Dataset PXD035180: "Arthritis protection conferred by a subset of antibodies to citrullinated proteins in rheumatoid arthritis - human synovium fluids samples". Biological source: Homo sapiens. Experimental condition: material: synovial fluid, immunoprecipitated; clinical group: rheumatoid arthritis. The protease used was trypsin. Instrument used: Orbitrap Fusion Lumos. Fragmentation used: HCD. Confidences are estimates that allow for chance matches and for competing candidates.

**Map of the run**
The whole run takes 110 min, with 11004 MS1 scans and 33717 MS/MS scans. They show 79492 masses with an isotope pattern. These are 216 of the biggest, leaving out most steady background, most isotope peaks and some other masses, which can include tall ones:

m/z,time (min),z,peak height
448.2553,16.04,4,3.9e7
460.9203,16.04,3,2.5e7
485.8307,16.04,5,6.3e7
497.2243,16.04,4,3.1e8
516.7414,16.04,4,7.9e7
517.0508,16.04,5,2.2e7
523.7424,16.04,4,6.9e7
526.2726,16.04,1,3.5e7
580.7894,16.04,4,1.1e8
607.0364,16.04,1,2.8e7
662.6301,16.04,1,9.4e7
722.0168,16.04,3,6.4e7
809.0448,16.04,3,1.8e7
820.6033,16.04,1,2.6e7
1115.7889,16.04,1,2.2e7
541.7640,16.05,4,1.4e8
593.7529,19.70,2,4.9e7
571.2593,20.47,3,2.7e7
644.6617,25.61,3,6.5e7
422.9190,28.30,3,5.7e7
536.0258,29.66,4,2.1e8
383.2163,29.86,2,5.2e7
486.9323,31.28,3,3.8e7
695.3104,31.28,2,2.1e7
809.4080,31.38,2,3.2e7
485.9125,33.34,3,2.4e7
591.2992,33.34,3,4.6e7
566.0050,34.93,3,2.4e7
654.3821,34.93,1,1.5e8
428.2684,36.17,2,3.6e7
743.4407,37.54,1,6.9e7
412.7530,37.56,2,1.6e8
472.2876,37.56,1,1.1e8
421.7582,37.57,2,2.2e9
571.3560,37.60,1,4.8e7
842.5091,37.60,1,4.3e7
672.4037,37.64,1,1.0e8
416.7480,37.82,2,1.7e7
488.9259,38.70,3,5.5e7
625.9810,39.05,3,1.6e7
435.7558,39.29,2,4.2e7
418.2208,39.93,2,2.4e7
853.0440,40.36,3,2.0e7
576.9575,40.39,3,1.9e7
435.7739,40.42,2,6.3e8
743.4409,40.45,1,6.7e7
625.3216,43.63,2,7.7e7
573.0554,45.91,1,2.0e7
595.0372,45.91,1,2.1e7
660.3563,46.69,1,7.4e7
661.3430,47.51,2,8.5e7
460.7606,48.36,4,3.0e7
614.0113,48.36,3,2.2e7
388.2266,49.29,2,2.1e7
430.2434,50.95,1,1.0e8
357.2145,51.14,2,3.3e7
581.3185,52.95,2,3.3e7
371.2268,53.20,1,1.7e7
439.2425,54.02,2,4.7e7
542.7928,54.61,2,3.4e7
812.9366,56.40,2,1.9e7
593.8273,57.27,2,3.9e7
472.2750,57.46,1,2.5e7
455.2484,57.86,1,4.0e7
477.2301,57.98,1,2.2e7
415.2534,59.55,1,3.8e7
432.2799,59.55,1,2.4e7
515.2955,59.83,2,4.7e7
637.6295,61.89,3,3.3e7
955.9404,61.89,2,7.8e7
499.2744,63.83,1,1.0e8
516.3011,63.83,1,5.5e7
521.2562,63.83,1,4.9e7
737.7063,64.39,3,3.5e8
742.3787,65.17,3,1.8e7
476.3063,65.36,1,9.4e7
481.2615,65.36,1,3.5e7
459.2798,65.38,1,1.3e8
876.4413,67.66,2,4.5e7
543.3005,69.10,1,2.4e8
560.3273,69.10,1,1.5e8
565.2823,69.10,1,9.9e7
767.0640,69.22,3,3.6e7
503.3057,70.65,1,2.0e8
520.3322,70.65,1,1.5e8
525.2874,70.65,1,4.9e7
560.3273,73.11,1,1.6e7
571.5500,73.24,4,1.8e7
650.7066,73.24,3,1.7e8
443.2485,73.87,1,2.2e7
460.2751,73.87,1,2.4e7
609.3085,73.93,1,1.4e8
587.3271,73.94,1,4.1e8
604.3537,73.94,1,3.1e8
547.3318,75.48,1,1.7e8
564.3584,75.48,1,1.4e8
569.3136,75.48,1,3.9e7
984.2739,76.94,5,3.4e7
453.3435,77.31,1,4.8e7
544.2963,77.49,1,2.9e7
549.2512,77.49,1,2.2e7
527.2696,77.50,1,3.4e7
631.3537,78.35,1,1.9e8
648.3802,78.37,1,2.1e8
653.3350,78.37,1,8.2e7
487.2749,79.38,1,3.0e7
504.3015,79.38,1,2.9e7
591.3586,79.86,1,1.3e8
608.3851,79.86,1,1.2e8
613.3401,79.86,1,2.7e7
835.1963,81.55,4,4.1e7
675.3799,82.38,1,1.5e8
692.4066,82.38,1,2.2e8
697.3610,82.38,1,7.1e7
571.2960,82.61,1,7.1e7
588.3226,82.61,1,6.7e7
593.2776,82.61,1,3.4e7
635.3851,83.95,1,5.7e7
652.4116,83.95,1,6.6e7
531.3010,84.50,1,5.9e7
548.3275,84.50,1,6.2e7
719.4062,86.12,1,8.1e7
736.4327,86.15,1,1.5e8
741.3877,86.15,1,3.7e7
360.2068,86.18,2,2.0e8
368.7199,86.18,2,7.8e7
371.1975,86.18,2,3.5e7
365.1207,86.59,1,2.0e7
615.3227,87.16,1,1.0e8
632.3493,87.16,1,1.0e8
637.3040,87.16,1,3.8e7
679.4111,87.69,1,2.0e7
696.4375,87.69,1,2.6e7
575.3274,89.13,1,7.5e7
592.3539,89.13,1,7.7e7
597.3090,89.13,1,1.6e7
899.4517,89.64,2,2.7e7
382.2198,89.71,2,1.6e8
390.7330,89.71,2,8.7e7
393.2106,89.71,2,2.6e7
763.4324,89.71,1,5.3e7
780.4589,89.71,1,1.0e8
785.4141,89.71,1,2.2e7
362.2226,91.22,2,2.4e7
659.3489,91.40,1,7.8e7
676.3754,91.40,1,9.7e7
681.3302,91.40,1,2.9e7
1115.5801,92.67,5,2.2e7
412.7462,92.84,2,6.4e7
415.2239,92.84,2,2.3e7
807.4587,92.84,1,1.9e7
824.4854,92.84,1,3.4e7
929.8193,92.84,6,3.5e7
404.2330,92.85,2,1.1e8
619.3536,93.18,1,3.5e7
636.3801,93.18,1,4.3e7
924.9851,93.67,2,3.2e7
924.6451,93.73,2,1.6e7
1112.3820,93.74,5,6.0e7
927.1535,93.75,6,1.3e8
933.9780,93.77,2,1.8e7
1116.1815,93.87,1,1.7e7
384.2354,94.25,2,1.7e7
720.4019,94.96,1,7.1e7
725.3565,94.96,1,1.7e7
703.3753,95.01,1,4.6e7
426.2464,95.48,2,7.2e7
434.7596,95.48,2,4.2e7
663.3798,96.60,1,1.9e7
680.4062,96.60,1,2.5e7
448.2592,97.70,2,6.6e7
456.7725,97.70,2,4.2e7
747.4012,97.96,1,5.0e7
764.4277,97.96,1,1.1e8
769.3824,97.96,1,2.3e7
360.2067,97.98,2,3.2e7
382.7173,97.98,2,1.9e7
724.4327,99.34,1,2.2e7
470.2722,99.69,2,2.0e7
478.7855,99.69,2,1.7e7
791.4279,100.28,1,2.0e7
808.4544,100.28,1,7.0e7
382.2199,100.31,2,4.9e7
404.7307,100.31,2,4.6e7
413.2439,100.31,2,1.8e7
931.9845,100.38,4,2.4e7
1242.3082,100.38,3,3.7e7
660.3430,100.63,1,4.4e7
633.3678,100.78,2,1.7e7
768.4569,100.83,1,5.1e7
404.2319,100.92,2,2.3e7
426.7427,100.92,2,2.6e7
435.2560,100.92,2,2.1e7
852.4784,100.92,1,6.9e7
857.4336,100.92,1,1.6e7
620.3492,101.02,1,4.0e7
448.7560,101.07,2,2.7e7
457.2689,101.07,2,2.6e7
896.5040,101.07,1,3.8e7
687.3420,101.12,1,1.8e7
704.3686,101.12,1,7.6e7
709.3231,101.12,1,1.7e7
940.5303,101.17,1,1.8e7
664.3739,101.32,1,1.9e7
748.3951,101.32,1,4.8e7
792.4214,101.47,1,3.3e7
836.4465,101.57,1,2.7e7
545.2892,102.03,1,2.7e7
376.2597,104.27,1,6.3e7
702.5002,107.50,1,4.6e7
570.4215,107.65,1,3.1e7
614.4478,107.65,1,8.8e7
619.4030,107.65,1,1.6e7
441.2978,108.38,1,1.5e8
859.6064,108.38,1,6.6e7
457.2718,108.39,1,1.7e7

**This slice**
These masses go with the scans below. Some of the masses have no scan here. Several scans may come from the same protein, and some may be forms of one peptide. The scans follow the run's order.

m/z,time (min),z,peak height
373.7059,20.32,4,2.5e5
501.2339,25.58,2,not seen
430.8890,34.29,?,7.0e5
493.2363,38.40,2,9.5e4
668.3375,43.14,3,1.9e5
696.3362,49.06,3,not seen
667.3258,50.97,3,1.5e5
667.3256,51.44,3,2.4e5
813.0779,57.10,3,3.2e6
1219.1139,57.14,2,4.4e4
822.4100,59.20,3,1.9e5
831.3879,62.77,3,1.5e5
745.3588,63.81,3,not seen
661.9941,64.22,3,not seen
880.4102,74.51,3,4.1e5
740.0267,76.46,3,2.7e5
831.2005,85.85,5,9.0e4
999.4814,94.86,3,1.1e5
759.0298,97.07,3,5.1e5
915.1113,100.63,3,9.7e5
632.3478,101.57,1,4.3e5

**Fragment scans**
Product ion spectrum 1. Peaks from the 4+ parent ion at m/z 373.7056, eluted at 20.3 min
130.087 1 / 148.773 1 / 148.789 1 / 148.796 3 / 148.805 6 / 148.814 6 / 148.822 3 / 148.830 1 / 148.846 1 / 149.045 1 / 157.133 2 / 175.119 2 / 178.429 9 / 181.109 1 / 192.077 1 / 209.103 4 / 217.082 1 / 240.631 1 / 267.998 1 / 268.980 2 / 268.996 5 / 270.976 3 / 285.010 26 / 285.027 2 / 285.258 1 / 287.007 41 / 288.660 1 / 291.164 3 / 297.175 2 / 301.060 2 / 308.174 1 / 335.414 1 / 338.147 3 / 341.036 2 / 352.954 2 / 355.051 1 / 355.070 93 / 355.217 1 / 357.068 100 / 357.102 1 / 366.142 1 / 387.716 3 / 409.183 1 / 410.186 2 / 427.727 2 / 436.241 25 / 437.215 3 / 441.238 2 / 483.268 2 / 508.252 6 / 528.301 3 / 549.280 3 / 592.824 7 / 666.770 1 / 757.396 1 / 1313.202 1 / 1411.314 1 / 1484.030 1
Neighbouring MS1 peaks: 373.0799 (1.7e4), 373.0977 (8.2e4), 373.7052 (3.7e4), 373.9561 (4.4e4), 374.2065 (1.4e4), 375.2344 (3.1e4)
Peaks accounted for:
| m/z | ion |
|---|---|
| 175.119 | y1 |
| 291.164 | y7^3+ |
| 308.174 | b3 |
| 387.716 | y6^2+ |
| 427.727 | y7-17^2+ |
| 436.241 | y7^2+ |
| 437.215 | b4 |
| 441.238 | y11^3+ |
| 508.252 | b5 |
| 528.301 | y9^2+ |
| 592.824 | y10^2+ |
| 757.396 | y6-17 |
Candidate: VAHEALPNRVTER, very likely, 90%
From: Immunoglobulin heavy constant mu (IGHM, P01871) (or a close relative)

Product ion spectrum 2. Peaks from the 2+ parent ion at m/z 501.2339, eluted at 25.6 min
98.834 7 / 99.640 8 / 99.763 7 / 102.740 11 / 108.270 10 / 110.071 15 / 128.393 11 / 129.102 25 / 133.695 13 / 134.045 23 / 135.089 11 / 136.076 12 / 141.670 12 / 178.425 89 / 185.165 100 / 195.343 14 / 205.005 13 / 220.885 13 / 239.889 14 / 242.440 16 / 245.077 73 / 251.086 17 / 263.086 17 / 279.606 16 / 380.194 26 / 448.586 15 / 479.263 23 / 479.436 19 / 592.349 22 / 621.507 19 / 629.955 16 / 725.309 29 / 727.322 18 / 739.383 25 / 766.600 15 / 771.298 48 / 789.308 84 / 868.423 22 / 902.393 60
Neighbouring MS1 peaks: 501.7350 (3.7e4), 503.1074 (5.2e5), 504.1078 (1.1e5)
Peaks accounted for:
| m/z | ion |
|---|---|
| 110.071 | Imm-H |
| 134.045 | y1 |
| 185.165 | a2 |
| 245.077 | y2-18 |
| 263.086 | y2 |
| 380.194 | internal-IEH |
| 479.263 | b4 |
| 592.349 | b5 |
| 725.309 | y6-64 |
| 739.383 | b6 |
| 771.298 | y6-18 |
| 789.308 | y6 |
| 868.423 | b7 |
| 902.393 | y7 |
Candidate: VIEHIM[+15.9949]ED, near certain, 99%
From: Protein S100-A9 (S100A9, P06702)

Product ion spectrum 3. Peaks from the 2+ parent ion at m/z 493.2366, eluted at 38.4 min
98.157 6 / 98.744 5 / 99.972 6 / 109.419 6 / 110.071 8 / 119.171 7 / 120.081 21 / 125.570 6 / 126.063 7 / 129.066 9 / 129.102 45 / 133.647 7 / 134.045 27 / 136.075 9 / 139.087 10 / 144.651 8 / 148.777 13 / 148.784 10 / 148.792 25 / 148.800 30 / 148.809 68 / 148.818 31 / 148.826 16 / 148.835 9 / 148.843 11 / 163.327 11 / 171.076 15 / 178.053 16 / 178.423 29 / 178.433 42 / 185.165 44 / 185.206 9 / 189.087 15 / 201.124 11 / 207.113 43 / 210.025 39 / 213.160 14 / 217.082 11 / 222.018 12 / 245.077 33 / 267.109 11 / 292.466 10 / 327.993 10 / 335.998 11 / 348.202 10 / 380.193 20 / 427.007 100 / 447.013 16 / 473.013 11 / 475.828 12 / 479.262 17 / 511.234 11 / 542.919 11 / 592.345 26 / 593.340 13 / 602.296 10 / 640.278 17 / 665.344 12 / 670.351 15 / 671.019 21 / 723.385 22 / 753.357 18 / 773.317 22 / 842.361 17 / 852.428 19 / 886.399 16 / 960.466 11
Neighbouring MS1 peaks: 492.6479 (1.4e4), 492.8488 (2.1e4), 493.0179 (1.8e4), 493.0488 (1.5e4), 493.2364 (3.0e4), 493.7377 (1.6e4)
Relative to scan 2, this peptide measures about 15.99 Da lighter. The peaks in common include that scan's b4, b5 and y1. Shifted by that mass: scan 2's b6 to 723.385, b7 to 852.428, y6 to 773.317, y7 to 886.399.
Peaks accounted for:
| m/z | ion |
|---|---|
| 110.071 | Imm-H |
| 134.045 | y1 |
| 185.165 | a2 |
| 213.160 | b2 |
| 245.077 | y2-18 |
| 380.193 | internal-IEH |
| 479.262 | b4 |
| 511.234 | internal-EHIM |
| 592.345 | b5 |
| 723.385 | b6 |
| 773.317 | y6 |
| 852.428 | b7 |
| 886.399 | y7 |
Candidate: VIEHIMED, near certain, 99%
From: Protein S100-A9 (S100A9, P06702)

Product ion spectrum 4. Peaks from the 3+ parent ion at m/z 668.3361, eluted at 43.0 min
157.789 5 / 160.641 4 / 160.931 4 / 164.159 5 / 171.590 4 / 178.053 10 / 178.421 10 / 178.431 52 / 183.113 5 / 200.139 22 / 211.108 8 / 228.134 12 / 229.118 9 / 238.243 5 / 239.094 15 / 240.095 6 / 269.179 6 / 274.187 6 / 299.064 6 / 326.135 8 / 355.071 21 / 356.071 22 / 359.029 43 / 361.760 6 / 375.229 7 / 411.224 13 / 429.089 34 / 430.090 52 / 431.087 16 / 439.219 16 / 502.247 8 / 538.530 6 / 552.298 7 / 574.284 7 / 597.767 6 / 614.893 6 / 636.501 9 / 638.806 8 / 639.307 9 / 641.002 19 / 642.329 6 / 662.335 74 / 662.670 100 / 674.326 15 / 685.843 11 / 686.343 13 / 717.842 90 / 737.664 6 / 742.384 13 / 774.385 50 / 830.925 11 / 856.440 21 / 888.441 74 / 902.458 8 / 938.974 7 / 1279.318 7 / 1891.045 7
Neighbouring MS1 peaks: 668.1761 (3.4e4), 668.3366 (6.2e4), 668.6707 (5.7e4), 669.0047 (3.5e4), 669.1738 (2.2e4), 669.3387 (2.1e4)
Peaks accounted for:
| m/z | ion |
|---|---|
| 200.139 | a2 |
| 211.108 | b2-17 |
| 228.134 | b2 |
| 229.118 | internal-DL |
| 274.187 | y2 |
| 326.135 | b3-17 |
| 439.219 | b4-17 |
| 552.298 | b5-17 |
| 574.284 | y9^2+ |
| 638.806 | y10^2+ |
| 639.307 | y10^2+ isotope |
| 642.329 | y11-64^2+ |
| 662.335 | parent-18^3+ |
| 662.670 | parent-18^3+ isotope |
| 674.326 | y11^2+ |
| 685.843 | y12-64^2+ |
| 686.343 | y12-64^2+ isotope |
| 717.842 | y12^2+ |
| 742.384 | y13-64^2+ |
| 774.385 | y13^2+ |
| 830.925 | y14^2+ |
| 856.440 | b8 |
| 888.441 | y15^2+ |
Candidate: QVDLLSAEQM[+15.9949]RQNAEVR, near certain, 99%
From: Keratin, type II cytoskeletal 1b (KRT77, Q7Z794) (or a close relative), a common contaminant

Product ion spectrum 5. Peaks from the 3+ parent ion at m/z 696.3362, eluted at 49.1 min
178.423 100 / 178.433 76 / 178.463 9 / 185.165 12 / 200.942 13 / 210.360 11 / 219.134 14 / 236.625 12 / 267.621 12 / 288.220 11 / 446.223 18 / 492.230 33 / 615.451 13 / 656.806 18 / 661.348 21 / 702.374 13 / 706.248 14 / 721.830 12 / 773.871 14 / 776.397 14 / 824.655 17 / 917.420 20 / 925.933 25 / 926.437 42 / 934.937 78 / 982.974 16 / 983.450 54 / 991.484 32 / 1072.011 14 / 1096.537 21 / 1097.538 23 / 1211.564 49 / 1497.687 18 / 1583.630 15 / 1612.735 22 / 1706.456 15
Peaks accounted for:
| m/z | ion |
|---|---|
| 185.165 | a2 |
| 219.134 | y2 |
| 492.230 | b8^2+ |
| 656.806 | b11^2+ |
| 661.348 | y6 |
| 925.933 | b16-18^2+ |
| 926.437 | b16-17^2+ |
| 934.937 | b16^2+ |
| 982.974 | b17-17^2+ |
| 983.450 | b8 |
| 1096.537 | b9 |
| 1097.538 | b9 isotope |
| 1211.564 | b10 |
| 1497.687 | b13 |
| 1612.735 | b14 |
Candidate: VIEHIM[+15.9949]EDLDTNADKQLS, very likely, 90%
From: Protein S100-A9 (S100A9, P06702)

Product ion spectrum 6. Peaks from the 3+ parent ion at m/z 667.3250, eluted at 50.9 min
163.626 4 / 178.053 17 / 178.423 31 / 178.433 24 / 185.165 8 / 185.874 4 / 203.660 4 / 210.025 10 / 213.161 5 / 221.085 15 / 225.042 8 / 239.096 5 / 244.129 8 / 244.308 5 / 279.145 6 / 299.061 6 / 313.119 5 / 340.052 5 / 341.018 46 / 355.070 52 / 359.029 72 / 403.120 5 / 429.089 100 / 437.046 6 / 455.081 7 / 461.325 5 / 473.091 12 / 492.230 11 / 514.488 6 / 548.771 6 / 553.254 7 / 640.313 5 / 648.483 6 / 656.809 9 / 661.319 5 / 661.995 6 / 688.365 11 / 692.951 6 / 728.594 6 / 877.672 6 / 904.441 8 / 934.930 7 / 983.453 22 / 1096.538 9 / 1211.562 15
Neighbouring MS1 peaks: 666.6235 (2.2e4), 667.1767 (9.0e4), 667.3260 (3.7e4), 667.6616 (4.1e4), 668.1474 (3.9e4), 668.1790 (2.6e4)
Relative to scan 5, the neutral mass is about 87.03 Da lighter. Shared peaks include scan 5's b8, b8^2+, b9, b10, b11^2+ and b16^2+.
Peaks accounted for:
| m/z | ion |
|---|---|
| 185.165 | a2 |
| 213.161 | b2 |
| 492.230 | b8^2+ |
| 548.771 | b9^2+ |
| 656.809 | b11^2+ |
| 661.319 | parent-18^3+ |
| 688.365 | y6 |
| 904.441 | y8 |
| 934.930 | b16^2+ |
| 983.453 | b8 |
| 1096.538 | b9 |
| 1211.562 | b10 |
Candidate: VIEHIM[+15.9949]EDLDTNADKQL, likely, 75% / anything else, long shot, 25%
From: Protein S100-A9 (S100A9, P06702), if the peptide is right

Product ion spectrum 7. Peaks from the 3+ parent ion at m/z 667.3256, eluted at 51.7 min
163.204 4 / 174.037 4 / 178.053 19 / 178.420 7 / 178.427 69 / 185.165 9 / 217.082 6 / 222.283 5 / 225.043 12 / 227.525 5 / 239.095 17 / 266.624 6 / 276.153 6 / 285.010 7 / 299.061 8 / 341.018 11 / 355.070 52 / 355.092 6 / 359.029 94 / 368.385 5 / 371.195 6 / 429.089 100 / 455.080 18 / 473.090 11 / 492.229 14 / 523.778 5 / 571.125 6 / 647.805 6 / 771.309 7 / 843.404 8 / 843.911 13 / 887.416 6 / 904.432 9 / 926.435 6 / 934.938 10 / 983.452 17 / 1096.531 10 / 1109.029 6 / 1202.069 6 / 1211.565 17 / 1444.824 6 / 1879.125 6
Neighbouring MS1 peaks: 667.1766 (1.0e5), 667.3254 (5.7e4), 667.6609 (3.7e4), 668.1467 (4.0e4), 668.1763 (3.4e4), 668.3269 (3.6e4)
Relative to scan 5, this peptide measures about 87.03 Da lighter. The peaks in common include that scan's b8, b8^2+, b9, b10 and b16^2+.
Peaks accounted for:
| m/z | ion |
|---|---|
| 185.165 | a2 |
| 492.229 | b8^2+ |
| 647.805 | b11-18^2+ |
| 887.416 | y8-17 |
| 904.432 | y8 |
| 926.435 | b16-17^2+ |
| 934.938 | b16^2+ |
| 983.452 | b8 |
| 1096.531 | b9 |
| 1211.565 | b10 |
Candidate: VIEHIM[+15.9949]EDLDTNADKQL, likely, 75% / anything else, long shot, 25%
From: Protein S100-A9 (S100A9, P06702), if the peptide is right

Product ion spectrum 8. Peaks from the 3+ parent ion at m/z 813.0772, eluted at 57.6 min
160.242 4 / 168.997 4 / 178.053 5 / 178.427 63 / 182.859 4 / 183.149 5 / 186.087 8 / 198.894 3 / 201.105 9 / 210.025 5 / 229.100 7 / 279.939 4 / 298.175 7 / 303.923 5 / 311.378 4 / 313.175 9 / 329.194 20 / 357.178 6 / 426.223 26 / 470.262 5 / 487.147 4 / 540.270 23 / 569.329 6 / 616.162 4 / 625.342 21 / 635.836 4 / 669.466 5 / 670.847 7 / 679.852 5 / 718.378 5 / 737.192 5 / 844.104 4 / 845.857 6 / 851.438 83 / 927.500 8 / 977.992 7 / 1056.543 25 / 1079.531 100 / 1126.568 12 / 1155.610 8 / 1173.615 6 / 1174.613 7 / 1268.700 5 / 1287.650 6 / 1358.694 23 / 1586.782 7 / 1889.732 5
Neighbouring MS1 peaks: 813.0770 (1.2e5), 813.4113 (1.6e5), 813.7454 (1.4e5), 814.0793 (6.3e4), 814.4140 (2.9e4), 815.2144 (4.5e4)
Peaks accounted for:
| m/z | ion |
|---|---|
| 186.087 | b2 |
| 201.105 | internal-PM-28 |
| 229.100 | internal-PM |
| 298.175 | internal-PLS |
| 313.175 | y6^2+ |
| 329.194 | y3 |
| 357.178 | internal-TSAP |
| 426.223 | y8^2+ |
| 540.270 | y10^2+ |
| 625.342 | y6 |
| 670.847 | b13-18^2+ |
| 679.852 | b13^2+ |
| 718.378 | internal-PEKYVT |
| 851.438 | y8 |
| 977.992 | y18^2+ |
| 1079.531 | y10 |
| 1126.568 | y21^2+ |
| 1287.650 | b12 |
| 1358.694 | b13 |
| 1586.782 | b15 |
Candidate: GQPLSPEKYVTSAPMPEPQAPGR, very likely, 90%
From: Immunoglobulin heavy constant mu (IGHM, P01871)

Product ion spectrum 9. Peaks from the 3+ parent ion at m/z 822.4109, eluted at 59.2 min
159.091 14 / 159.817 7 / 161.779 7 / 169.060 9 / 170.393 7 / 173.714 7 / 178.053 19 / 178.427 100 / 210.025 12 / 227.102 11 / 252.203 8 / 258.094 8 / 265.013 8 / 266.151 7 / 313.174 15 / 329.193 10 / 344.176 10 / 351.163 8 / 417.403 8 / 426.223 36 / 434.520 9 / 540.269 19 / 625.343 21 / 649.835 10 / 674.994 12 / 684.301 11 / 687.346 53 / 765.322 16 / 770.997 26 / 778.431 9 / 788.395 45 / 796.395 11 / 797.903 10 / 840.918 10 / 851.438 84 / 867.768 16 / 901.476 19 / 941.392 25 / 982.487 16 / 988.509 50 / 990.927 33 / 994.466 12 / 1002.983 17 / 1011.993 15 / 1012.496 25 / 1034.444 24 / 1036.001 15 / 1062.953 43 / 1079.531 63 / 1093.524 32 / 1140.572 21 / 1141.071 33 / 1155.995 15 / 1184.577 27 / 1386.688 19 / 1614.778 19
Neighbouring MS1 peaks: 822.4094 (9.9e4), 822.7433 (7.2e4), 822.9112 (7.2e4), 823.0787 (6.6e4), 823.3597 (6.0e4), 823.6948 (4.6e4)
Peaks accounted for:
| m/z | ion |
|---|---|
| 169.060 | b2-17 |
| 313.174 | y6^2+ |
| 329.193 | y3 |
| 426.223 | y8^2+ |
| 540.269 | y10^2+ |
| 625.343 | y6 |
| 851.438 | y8 |
| 982.487 | y9 |
| 1079.531 | y10 |
| 1140.572 | y21^2+ |
| 1141.071 | y21^2+ isotope |
| 1386.688 | b13 |
| 1614.778 | b15 |
Candidate: GQPLSPEKYVTS[+27.9949]APMPEPQAPGR, long shot, 15% / GQPLS[+27.9949]PEKYVTSAPMPEPQAPGR, long shot, 15% / GQPLSPEKYVT[+27.9949]SAPMPEPQAPGR, long shot, 5% / anything else, likely, 65%
From: Immunoglobulin heavy constant mu (IGHM, P01871), if the peptide is right

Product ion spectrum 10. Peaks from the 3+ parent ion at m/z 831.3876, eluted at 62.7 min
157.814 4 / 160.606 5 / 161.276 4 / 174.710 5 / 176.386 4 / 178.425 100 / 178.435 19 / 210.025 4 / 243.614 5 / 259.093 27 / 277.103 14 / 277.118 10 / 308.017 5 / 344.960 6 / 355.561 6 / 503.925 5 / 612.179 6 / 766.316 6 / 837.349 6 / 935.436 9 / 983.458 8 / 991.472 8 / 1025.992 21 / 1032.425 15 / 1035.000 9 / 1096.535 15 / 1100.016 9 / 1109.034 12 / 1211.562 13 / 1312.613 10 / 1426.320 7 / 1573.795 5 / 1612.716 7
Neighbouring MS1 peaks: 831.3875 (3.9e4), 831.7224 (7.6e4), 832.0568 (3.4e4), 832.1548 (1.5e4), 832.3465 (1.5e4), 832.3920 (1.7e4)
Relative to scan 5, the neutral mass is about 405.15 Da heavier. Shared peaks include that scan's b8, b9, b10 and b14.
Peaks accounted for:
| m/z | ion |
|---|---|
| 259.093 | y2-18 |
| 277.103 | y2 |
| 983.458 | b8 |
| 991.472 | b17^2+ |
| 1025.992 | b18-18^2+ |
| 1035.000 | b18^2+ |
| 1096.535 | b9 |
| 1100.016 | b19-17^2+ |
| 1211.562 | b10 |
| 1312.613 | b11 |
| 1612.716 | b14 |
Candidate: VIEHIM[+15.9949]EDLDTNADKQLSFEE, very likely, 85% / anything else, long shot, 15%
From: Protein S100-A9 (S100A9, P06702)

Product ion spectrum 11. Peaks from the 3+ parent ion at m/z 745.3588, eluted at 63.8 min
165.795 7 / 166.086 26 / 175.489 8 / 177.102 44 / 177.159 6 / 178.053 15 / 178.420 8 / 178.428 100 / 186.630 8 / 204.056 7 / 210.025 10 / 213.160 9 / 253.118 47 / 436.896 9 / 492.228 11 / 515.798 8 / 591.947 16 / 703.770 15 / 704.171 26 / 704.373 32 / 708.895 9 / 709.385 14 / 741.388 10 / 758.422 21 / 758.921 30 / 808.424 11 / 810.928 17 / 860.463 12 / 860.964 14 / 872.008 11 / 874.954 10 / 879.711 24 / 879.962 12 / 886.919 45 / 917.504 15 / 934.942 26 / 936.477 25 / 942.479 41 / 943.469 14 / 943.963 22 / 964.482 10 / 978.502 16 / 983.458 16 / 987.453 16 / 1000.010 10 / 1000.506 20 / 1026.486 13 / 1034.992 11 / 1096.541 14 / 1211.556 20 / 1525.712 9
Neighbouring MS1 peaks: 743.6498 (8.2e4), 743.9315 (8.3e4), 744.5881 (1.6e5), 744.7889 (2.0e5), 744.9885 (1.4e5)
Against scan 5, the neutral mass is about 147.07 Da heavier. Recurring here: scan 5's b8, b8^2+, b9, b10 and b16^2+. Shifted by that mass: scan 5's y6 to 808.424 (y7 here).
Peaks accounted for:
| m/z | ion |
|---|---|
| 166.086 | y1 |
| 213.160 | b2 |
| 253.118 | y2 |
| 492.228 | b8^2+ |
| 808.424 | y7 |
| 934.942 | b16^2+ |
| 983.458 | b8 |
| 1026.486 | b18-17^2+ |
| 1034.992 | b18^2+ |
| 1096.541 | b9 |
| 1211.556 | b10 |
Candidate: VIEHIM[+15.9949]EDLDTNADKQLSF, very likely, 90%
From: Protein S100-A9 (S100A9, P06702)

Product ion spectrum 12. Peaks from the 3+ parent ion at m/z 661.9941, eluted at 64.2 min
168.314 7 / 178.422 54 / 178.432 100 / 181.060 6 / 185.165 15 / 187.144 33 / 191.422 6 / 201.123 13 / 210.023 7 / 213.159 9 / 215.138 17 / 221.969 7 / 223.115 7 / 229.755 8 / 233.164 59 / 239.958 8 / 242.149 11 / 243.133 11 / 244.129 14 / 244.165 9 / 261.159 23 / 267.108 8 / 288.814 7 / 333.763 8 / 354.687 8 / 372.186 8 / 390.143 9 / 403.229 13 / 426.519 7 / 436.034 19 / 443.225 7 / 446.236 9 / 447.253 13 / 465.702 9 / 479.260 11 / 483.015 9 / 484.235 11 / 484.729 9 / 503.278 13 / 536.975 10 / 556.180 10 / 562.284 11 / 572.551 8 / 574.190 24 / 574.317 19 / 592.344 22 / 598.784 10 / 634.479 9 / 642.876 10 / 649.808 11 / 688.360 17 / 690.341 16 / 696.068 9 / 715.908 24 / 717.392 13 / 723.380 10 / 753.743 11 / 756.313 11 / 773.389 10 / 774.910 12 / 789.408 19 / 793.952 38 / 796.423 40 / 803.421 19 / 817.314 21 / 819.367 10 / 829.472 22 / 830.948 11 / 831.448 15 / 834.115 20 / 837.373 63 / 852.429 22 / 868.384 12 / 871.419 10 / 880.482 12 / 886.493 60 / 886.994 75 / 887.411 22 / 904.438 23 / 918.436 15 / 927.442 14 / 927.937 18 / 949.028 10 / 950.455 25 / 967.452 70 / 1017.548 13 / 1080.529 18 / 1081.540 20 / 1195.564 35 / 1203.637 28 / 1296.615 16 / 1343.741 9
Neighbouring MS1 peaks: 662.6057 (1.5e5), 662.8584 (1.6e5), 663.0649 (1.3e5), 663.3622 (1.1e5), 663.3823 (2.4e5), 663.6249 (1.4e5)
Compared with scan 3, this peptide measures about 998.50 Da heavier. Recurring here: scan 3's b2, b4, b5, b6 and b7.
Peaks accounted for:
| m/z | ion |
|---|---|
| 185.165 | a2 |
| 213.159 | b2 |
| 242.149 | y2-18 |
| 243.133 | y2-17 |
| 372.186 | internal-DKQ |
| 443.225 | internal-ADKQ |
| 479.260 | b4 |
| 484.235 | b8^2+ |
| 503.278 | y4 |
| 574.317 | y5 |
| 592.344 | b5 |
| 688.360 | y6 |
| 723.380 | b6 |
| 789.408 | y7 |
| 852.429 | b7 |
| 887.411 | y8-17 |
| 904.438 | y8 |
| 967.452 | b8 |
| 1080.529 | b9 |
| 1081.540 | b9 isotope |
| 1195.564 | b10 |
| 1296.615 | b11 |
Candidate: VIEHIMEDLDTNADKQL, near certain, 99%
From: Protein S100-A9 (S100A9, P06702)

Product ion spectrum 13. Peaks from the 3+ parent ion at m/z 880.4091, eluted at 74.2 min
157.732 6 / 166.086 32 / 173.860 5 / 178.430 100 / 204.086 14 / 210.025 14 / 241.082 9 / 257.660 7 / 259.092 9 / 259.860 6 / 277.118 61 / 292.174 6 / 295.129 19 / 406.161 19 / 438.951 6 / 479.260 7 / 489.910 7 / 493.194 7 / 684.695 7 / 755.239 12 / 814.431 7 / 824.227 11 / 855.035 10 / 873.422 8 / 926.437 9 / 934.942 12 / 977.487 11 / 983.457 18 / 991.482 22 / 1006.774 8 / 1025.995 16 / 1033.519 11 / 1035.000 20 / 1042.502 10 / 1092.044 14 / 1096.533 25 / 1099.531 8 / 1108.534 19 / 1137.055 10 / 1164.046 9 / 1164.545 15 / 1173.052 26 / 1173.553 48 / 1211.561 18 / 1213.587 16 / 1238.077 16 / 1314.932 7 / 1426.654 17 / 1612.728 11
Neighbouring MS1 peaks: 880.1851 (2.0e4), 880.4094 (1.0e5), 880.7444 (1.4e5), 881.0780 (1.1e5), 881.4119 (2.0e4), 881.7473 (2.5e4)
Compared with scan 10, this peptide measures about 147.06 Da heavier. The peaks in common include scan 10's b8, b9, b10, b14, b17^2+ and b18^2+.
Peaks accounted for:
| m/z | ion |
|---|---|
| 166.086 | y1 |
| 241.082 | internal-EE-18 |
| 259.092 | internal-EE |
| 277.118 | y2-18 |
| 295.129 | y2 |
| 406.161 | y3-18 |
| 479.260 | b4 |
| 493.194 | internal-SFEE |
| 926.437 | b16-17^2+ |
| 934.942 | b16^2+ |
| 983.457 | b8 |
| 991.482 | b17^2+ |
| 1025.995 | b18-18^2+ |
| 1035.000 | b18^2+ |
| 1096.533 | b9 |
| 1099.531 | b19-18^2+ |
| 1108.534 | b19^2+ |
| 1164.046 | b20-18^2+ |
| 1164.545 | b20-17^2+ |
| 1173.052 | b20^2+ |
| 1173.553 | b20^2+ isotope |
| 1211.561 | b10 |
| 1213.587 | y10 |
| 1426.654 | b12 |
| 1612.728 | b14 |
Candidate: VIEHIM[+15.9949]EDLDTNADKQLSFEEF, near certain, 99%
From: Protein S100-A9 (S100A9, P06702)

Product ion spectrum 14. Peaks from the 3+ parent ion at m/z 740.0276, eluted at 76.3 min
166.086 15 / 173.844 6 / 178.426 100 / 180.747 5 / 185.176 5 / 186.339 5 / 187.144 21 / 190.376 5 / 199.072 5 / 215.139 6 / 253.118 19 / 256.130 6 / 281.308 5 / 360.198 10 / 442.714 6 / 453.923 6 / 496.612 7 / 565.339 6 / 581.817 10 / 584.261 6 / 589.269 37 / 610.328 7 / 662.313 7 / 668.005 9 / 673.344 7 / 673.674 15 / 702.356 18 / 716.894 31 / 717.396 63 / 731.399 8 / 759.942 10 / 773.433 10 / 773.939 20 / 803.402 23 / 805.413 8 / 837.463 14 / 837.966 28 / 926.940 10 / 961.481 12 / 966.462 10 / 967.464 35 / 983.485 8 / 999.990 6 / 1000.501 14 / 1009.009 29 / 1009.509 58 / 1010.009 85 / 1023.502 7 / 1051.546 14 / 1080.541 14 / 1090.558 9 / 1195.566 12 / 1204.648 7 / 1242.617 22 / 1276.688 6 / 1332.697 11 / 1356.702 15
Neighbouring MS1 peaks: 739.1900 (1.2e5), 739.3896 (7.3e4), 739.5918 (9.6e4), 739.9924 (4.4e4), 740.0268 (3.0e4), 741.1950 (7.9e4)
Against scan 11, this peptide measures about 15.99 Da lighter. Shared peaks include that scan's y1 and y2. Moved by the same mass, divided by the ion's charge: that scan's b8 to 967.464, b9 to 1080.541, b10 to 1195.566, b16^2+ to 926.940.
Peaks accounted for:
| m/z | ion |
|---|---|
| 166.086 | y1 |
| 253.118 | y2 |
| 926.940 | b16^2+ |
| 967.464 | b8 |
| 983.485 | b17^2+ |
| 1023.502 | y9 |
| 1080.541 | b9 |
| 1195.566 | b10 |
Candidate: VIEHIMEDLDTNADKQLSF, very likely, 90%
From: Protein S100-A9 (S100A9, P06702)

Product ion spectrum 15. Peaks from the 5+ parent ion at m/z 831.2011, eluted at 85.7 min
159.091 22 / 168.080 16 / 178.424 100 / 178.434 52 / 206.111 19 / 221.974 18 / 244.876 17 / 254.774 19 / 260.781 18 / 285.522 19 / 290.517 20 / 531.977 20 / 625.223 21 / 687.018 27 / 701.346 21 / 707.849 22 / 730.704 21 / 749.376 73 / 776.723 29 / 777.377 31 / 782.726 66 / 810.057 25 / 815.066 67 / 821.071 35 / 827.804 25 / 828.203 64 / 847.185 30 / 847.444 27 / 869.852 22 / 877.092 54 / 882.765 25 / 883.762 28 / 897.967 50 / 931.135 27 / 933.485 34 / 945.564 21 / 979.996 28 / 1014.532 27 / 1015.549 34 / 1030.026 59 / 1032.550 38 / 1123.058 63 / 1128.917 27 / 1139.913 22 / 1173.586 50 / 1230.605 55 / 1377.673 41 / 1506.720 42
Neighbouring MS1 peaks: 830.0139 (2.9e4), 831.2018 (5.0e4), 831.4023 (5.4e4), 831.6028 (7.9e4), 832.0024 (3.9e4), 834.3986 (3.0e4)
Peaks accounted for:
| m/z | ion |
|---|---|
| 159.091 | Imm-W |
| 687.018 | y18^3+ |
| 701.346 | b6-18 |
| 782.726 | y21^3+ |
| 827.804 | parent-17^5+ |
| 847.444 | y15^2+ |
| 882.765 | y23^3+ |
| 897.967 | y16^2+ |
| 933.485 | b8 |
| 1014.532 | b9-18 |
| 1030.026 | y18^2+ |
| 1032.550 | b9 |
| 1123.058 | y20^2+ |
| 1173.586 | y21^2+ |
| 1230.605 | y22^2+ |
| 1377.673 | b12 |
| 1506.720 | b13 |
Candidate: YFAHSILTVSEEEWNTGETYTCVVAHEALPNRVTER, very likely, 90%
From: Immunoglobulin heavy constant mu (IGHM, P01871)

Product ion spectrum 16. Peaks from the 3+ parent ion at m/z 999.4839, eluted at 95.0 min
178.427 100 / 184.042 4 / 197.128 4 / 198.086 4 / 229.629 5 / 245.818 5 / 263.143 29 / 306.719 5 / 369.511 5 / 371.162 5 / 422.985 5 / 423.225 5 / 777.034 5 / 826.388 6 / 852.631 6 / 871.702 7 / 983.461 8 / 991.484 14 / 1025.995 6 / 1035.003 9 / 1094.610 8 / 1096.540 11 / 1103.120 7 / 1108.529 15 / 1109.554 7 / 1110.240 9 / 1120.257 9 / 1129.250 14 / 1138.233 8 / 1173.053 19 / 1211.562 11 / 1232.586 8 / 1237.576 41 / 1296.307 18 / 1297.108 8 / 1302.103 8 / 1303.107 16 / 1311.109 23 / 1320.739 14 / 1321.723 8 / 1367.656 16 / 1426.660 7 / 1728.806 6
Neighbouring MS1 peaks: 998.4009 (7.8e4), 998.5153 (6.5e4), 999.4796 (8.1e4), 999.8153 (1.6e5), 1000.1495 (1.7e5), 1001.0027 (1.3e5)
Against scan 13, this peptide measures about 357.22 Da heavier. Shared peaks include that scan's b8, b9, b10, b12, b17^2+, b18^2+, b19^2+ and b20^2+.
Peaks accounted for:
| m/z | ion |
|---|---|
| 263.143 | y2 |
| 983.461 | b8 |
| 991.484 | b17^2+ |
| 1025.995 | b18-18^2+ |
| 1035.003 | b18^2+ |
| 1096.540 | b9 |
| 1108.529 | b19^2+ |
| 1173.053 | b20^2+ |
| 1211.562 | b10 |
| 1237.576 | b21^2+ |
| 1302.103 | b22-18^2+ |
| 1311.109 | b22^2+ |
| 1367.656 | b23^2+ |
| 1426.660 | b12 |
Candidate: VIEHIM[+15.9949]EDLDTNADKQLSFEEFIML, very likely, 90%
From: Protein S100-A9 (S100A9, P06702)

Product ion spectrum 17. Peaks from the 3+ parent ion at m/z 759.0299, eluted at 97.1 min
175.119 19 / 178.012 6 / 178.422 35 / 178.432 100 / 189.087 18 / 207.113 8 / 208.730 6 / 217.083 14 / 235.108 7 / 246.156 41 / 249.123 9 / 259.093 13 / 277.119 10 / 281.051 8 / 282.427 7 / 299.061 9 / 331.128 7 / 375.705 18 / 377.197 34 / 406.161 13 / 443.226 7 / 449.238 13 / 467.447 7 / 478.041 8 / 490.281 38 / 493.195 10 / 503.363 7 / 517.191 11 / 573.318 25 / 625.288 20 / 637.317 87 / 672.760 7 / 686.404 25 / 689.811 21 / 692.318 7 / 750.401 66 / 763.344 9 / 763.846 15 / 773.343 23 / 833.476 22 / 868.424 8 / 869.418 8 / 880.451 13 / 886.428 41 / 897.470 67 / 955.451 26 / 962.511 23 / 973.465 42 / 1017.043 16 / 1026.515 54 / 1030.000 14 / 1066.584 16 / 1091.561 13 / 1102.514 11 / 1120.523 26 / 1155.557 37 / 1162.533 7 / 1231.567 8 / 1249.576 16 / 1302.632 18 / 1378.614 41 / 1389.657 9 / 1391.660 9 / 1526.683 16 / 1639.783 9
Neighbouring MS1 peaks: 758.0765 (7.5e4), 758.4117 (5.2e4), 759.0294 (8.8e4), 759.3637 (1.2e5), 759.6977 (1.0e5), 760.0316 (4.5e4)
Peaks accounted for:
| m/z | ion |
|---|---|
| 175.119 | y1 |
| 189.087 | a2 |
| 207.113 | internal-SF-28 |
| 217.083 | b2 |
| 235.108 | internal-SF |
| 246.156 | y2 |
| 249.123 | internal-FE-28 |
| 259.093 | internal-EE |
| 277.119 | internal-FE |
| 331.128 | b3 |
| 375.705 | y6^2+ |
| 377.197 | y3 |
| 406.161 | internal-FEE |
| 443.226 | internal-ADKQ |
| 449.238 | y7^2+ |
| 490.281 | y4 |
| 493.195 | internal-SFEE |
| 517.191 | b5 |
| 573.318 | y5-64 |
| 625.288 | b11^2+ |
| 637.317 | y5 |
| 686.404 | y6-64 |
| 689.811 | b12^2+ |
| 750.401 | y6 |
| 763.344 | b13^2+ |
| 763.846 | b13^2+ isotope |
| 773.343 | b7 |
| 833.476 | y7-64 |
| 868.424 | b8-18 |
| 880.451 | y7-17 |
| 886.428 | b8 |
| 897.470 | y7 |
| 955.451 | b9-18 |
| 962.511 | y8-64 |
| 973.465 | b9 |
| 1026.515 | y8 |
| 1030.000 | y17^2+ |
| 1091.561 | y9-64 |
| 1102.514 | b10-18 |
| 1120.523 | b10 |
| 1155.557 | y9 |
| 1231.567 | b11-18 |
| 1249.576 | b11 |
| 1302.632 | y10 |
| 1378.614 | b12 |
| 1389.657 | y11 |
Candidate: DTNADKQLSFEEFIM[+15.9949]LMAR, near certain, 99%
From: Protein S100-A9 (S100A9, P06702)

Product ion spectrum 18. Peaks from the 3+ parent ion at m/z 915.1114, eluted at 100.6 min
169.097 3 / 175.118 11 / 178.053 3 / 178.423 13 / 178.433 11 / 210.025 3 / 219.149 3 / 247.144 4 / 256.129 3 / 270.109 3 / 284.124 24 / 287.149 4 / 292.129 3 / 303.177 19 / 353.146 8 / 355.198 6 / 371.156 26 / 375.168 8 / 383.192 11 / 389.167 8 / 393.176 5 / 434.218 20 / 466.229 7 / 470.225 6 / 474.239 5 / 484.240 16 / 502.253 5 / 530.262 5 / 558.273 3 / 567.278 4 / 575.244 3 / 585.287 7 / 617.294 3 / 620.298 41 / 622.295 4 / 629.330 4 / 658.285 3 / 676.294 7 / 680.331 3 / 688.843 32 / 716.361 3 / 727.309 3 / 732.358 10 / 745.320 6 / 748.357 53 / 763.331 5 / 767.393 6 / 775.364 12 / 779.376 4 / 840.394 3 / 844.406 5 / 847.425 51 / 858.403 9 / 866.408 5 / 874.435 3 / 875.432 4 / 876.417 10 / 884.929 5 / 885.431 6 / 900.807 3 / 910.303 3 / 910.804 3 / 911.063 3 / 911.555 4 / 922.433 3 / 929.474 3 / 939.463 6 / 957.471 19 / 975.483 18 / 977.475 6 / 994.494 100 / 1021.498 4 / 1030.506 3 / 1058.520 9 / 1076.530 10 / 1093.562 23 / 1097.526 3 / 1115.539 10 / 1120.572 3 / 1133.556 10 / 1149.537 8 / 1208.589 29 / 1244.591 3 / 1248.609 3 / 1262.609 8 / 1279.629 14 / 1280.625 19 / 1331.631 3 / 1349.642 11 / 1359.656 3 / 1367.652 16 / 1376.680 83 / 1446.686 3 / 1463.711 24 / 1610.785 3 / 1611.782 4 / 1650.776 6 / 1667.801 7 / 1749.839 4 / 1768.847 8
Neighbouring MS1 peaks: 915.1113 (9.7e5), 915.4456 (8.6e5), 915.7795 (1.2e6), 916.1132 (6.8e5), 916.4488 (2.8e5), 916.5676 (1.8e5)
Peaks accounted for:
| m/z | ion |
|---|---|
| 169.097 | internal-PA |
| 175.118 | y1 |
| 219.149 | internal-VF-28 |
| 247.144 | internal-VF |
| 256.129 | internal-SPA |
| 270.109 | b3-18 |
| 284.124 | internal-PAD |
| 292.129 | internal-GFS |
| 303.177 | y2 |
| 371.156 | b4-18 |
| 375.168 | internal-ITC[+57.0215] |
| 383.192 | internal-PADV |
| 389.167 | b4 |
| 393.176 | internal-TGFS |
| 434.218 | y3 |
| 474.239 | internal-TC[+57.0215]LV |
| 484.240 | b5-18 |
| 502.253 | b5 |
| 530.262 | internal-PADVF |
| 585.287 | b6-18 |
| 620.298 | y4 |
| 629.330 | internal-PADVFV |
| 680.331 | y11-17^2+ |
| 688.843 | y11^2+ |
| 732.358 | y12^2+ |
| 745.320 | b7-18 |
| 748.357 | y5 |
| 763.331 | b7 |
| 847.425 | y6 |
| 858.403 | b8-18 |
| 876.417 | b8 |
| 884.929 | y15^2+ |
| 885.431 | y15^2+ isotope |
| 957.471 | b9-18 |
| 975.483 | b9 |
| 977.475 | y7-17 |
| 994.494 | y7 |
| 1058.520 | b10-18 |
| 1076.530 | b10 |
| 1093.562 | y8 |
| 1115.539 | b11-18 |
| 1133.556 | b11 |
| 1208.589 | y9 |
| 1262.609 | b12-18 |
| 1279.629 | y10 |
| 1280.625 | b12 |
| 1349.642 | b13-18 |
| 1359.656 | y11-17 |
| 1367.652 | b13 |
| 1376.680 | y11 |
| 1446.686 | b14-18 |
| 1463.711 | y12 |
| 1610.785 | y13 |
| 1611.782 | y13 isotope |
| 1650.776 | b16 |
| 1667.801 | y14 |
| 1749.839 | b17 |
| 1768.847 | y15 |
Candidate: ESATITC[+57.0215]LVTGFSPADVFVQWMQR, near certain, 99%
From: Immunoglobulin heavy constant mu (IGHM, P01871) (or a close relative)

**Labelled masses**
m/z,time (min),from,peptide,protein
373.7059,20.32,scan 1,VAHEALPNRVTER,IGHM (or a close relative)
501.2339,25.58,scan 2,VIEHIM[+15.9949]ED,S100A9
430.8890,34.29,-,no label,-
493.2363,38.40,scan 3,VIEHIMED,S100A9
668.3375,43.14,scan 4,QVDLLSAEQM[+15.9949]RQNAEVR,"KRT77 (or a close relative), a contaminant"
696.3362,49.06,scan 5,VIEHIM[+15.9949]EDLDTNADKQLS,S100A9
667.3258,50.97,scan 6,VIEHIM[+15.9949]EDLDTNADKQL (uncertain),"S100A9, if the peptide is right"
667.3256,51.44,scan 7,VIEHIM[+15.9949]EDLDTNADKQL (uncertain),"S100A9, if the peptide is right"
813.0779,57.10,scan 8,GQPLSPEKYVTSAPMPEPQAPGR,IGHM
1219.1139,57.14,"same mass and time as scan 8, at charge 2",GQPLSPEKYVTSAPMPEPQAPGR,IGHM
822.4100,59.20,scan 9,GQPLSPEKYVTS[+27.9949]APMPEPQAPGR (only a guess),"IGHM, if the peptide is right"
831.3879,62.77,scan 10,VIEHIM[+15.9949]EDLDTNADKQLSFEE,S100A9
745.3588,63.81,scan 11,VIEHIM[+15.9949]EDLDTNADKQLSF,S100A9
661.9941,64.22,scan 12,VIEHIMEDLDTNADKQL,S100A9
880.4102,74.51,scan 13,VIEHIM[+15.9949]EDLDTNADKQLSFEEF,S100A9
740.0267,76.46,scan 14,VIEHIMEDLDTNADKQLSF,S100A9
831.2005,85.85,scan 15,YFAHSILTVSEEEWNTGETYTCVVAHEALPNRVTER,IGHM
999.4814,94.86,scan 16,VIEHIM[+15.9949]EDLDTNADKQLSFEEFIML,S100A9
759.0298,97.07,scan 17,DTNADKQLSFEEFIM[+15.9949]LMAR,S100A9
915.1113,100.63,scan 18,ESATITC[+57.0215]LVTGFSPADVFVQWMQR,IGHM (or a close relative)
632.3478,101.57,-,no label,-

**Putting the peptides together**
- Scans 1, 8, 15 and 18: 4 peptides of Immunoglobulin heavy constant mu (IGHM, P01871). These scans cover residues 345-427 of its 474 residues. 2 of the peptides could also come from a close relative. Scan 9 may belong here too.
- Scans 2, 3, 5, 10, 11, 12, 13, 14, 16 and 17: 8 peptides of Protein S100-A9 (S100A9, P06702). These scans cover residues 58-85 of its 114 residues. Scans 6 and 7 may belong here too.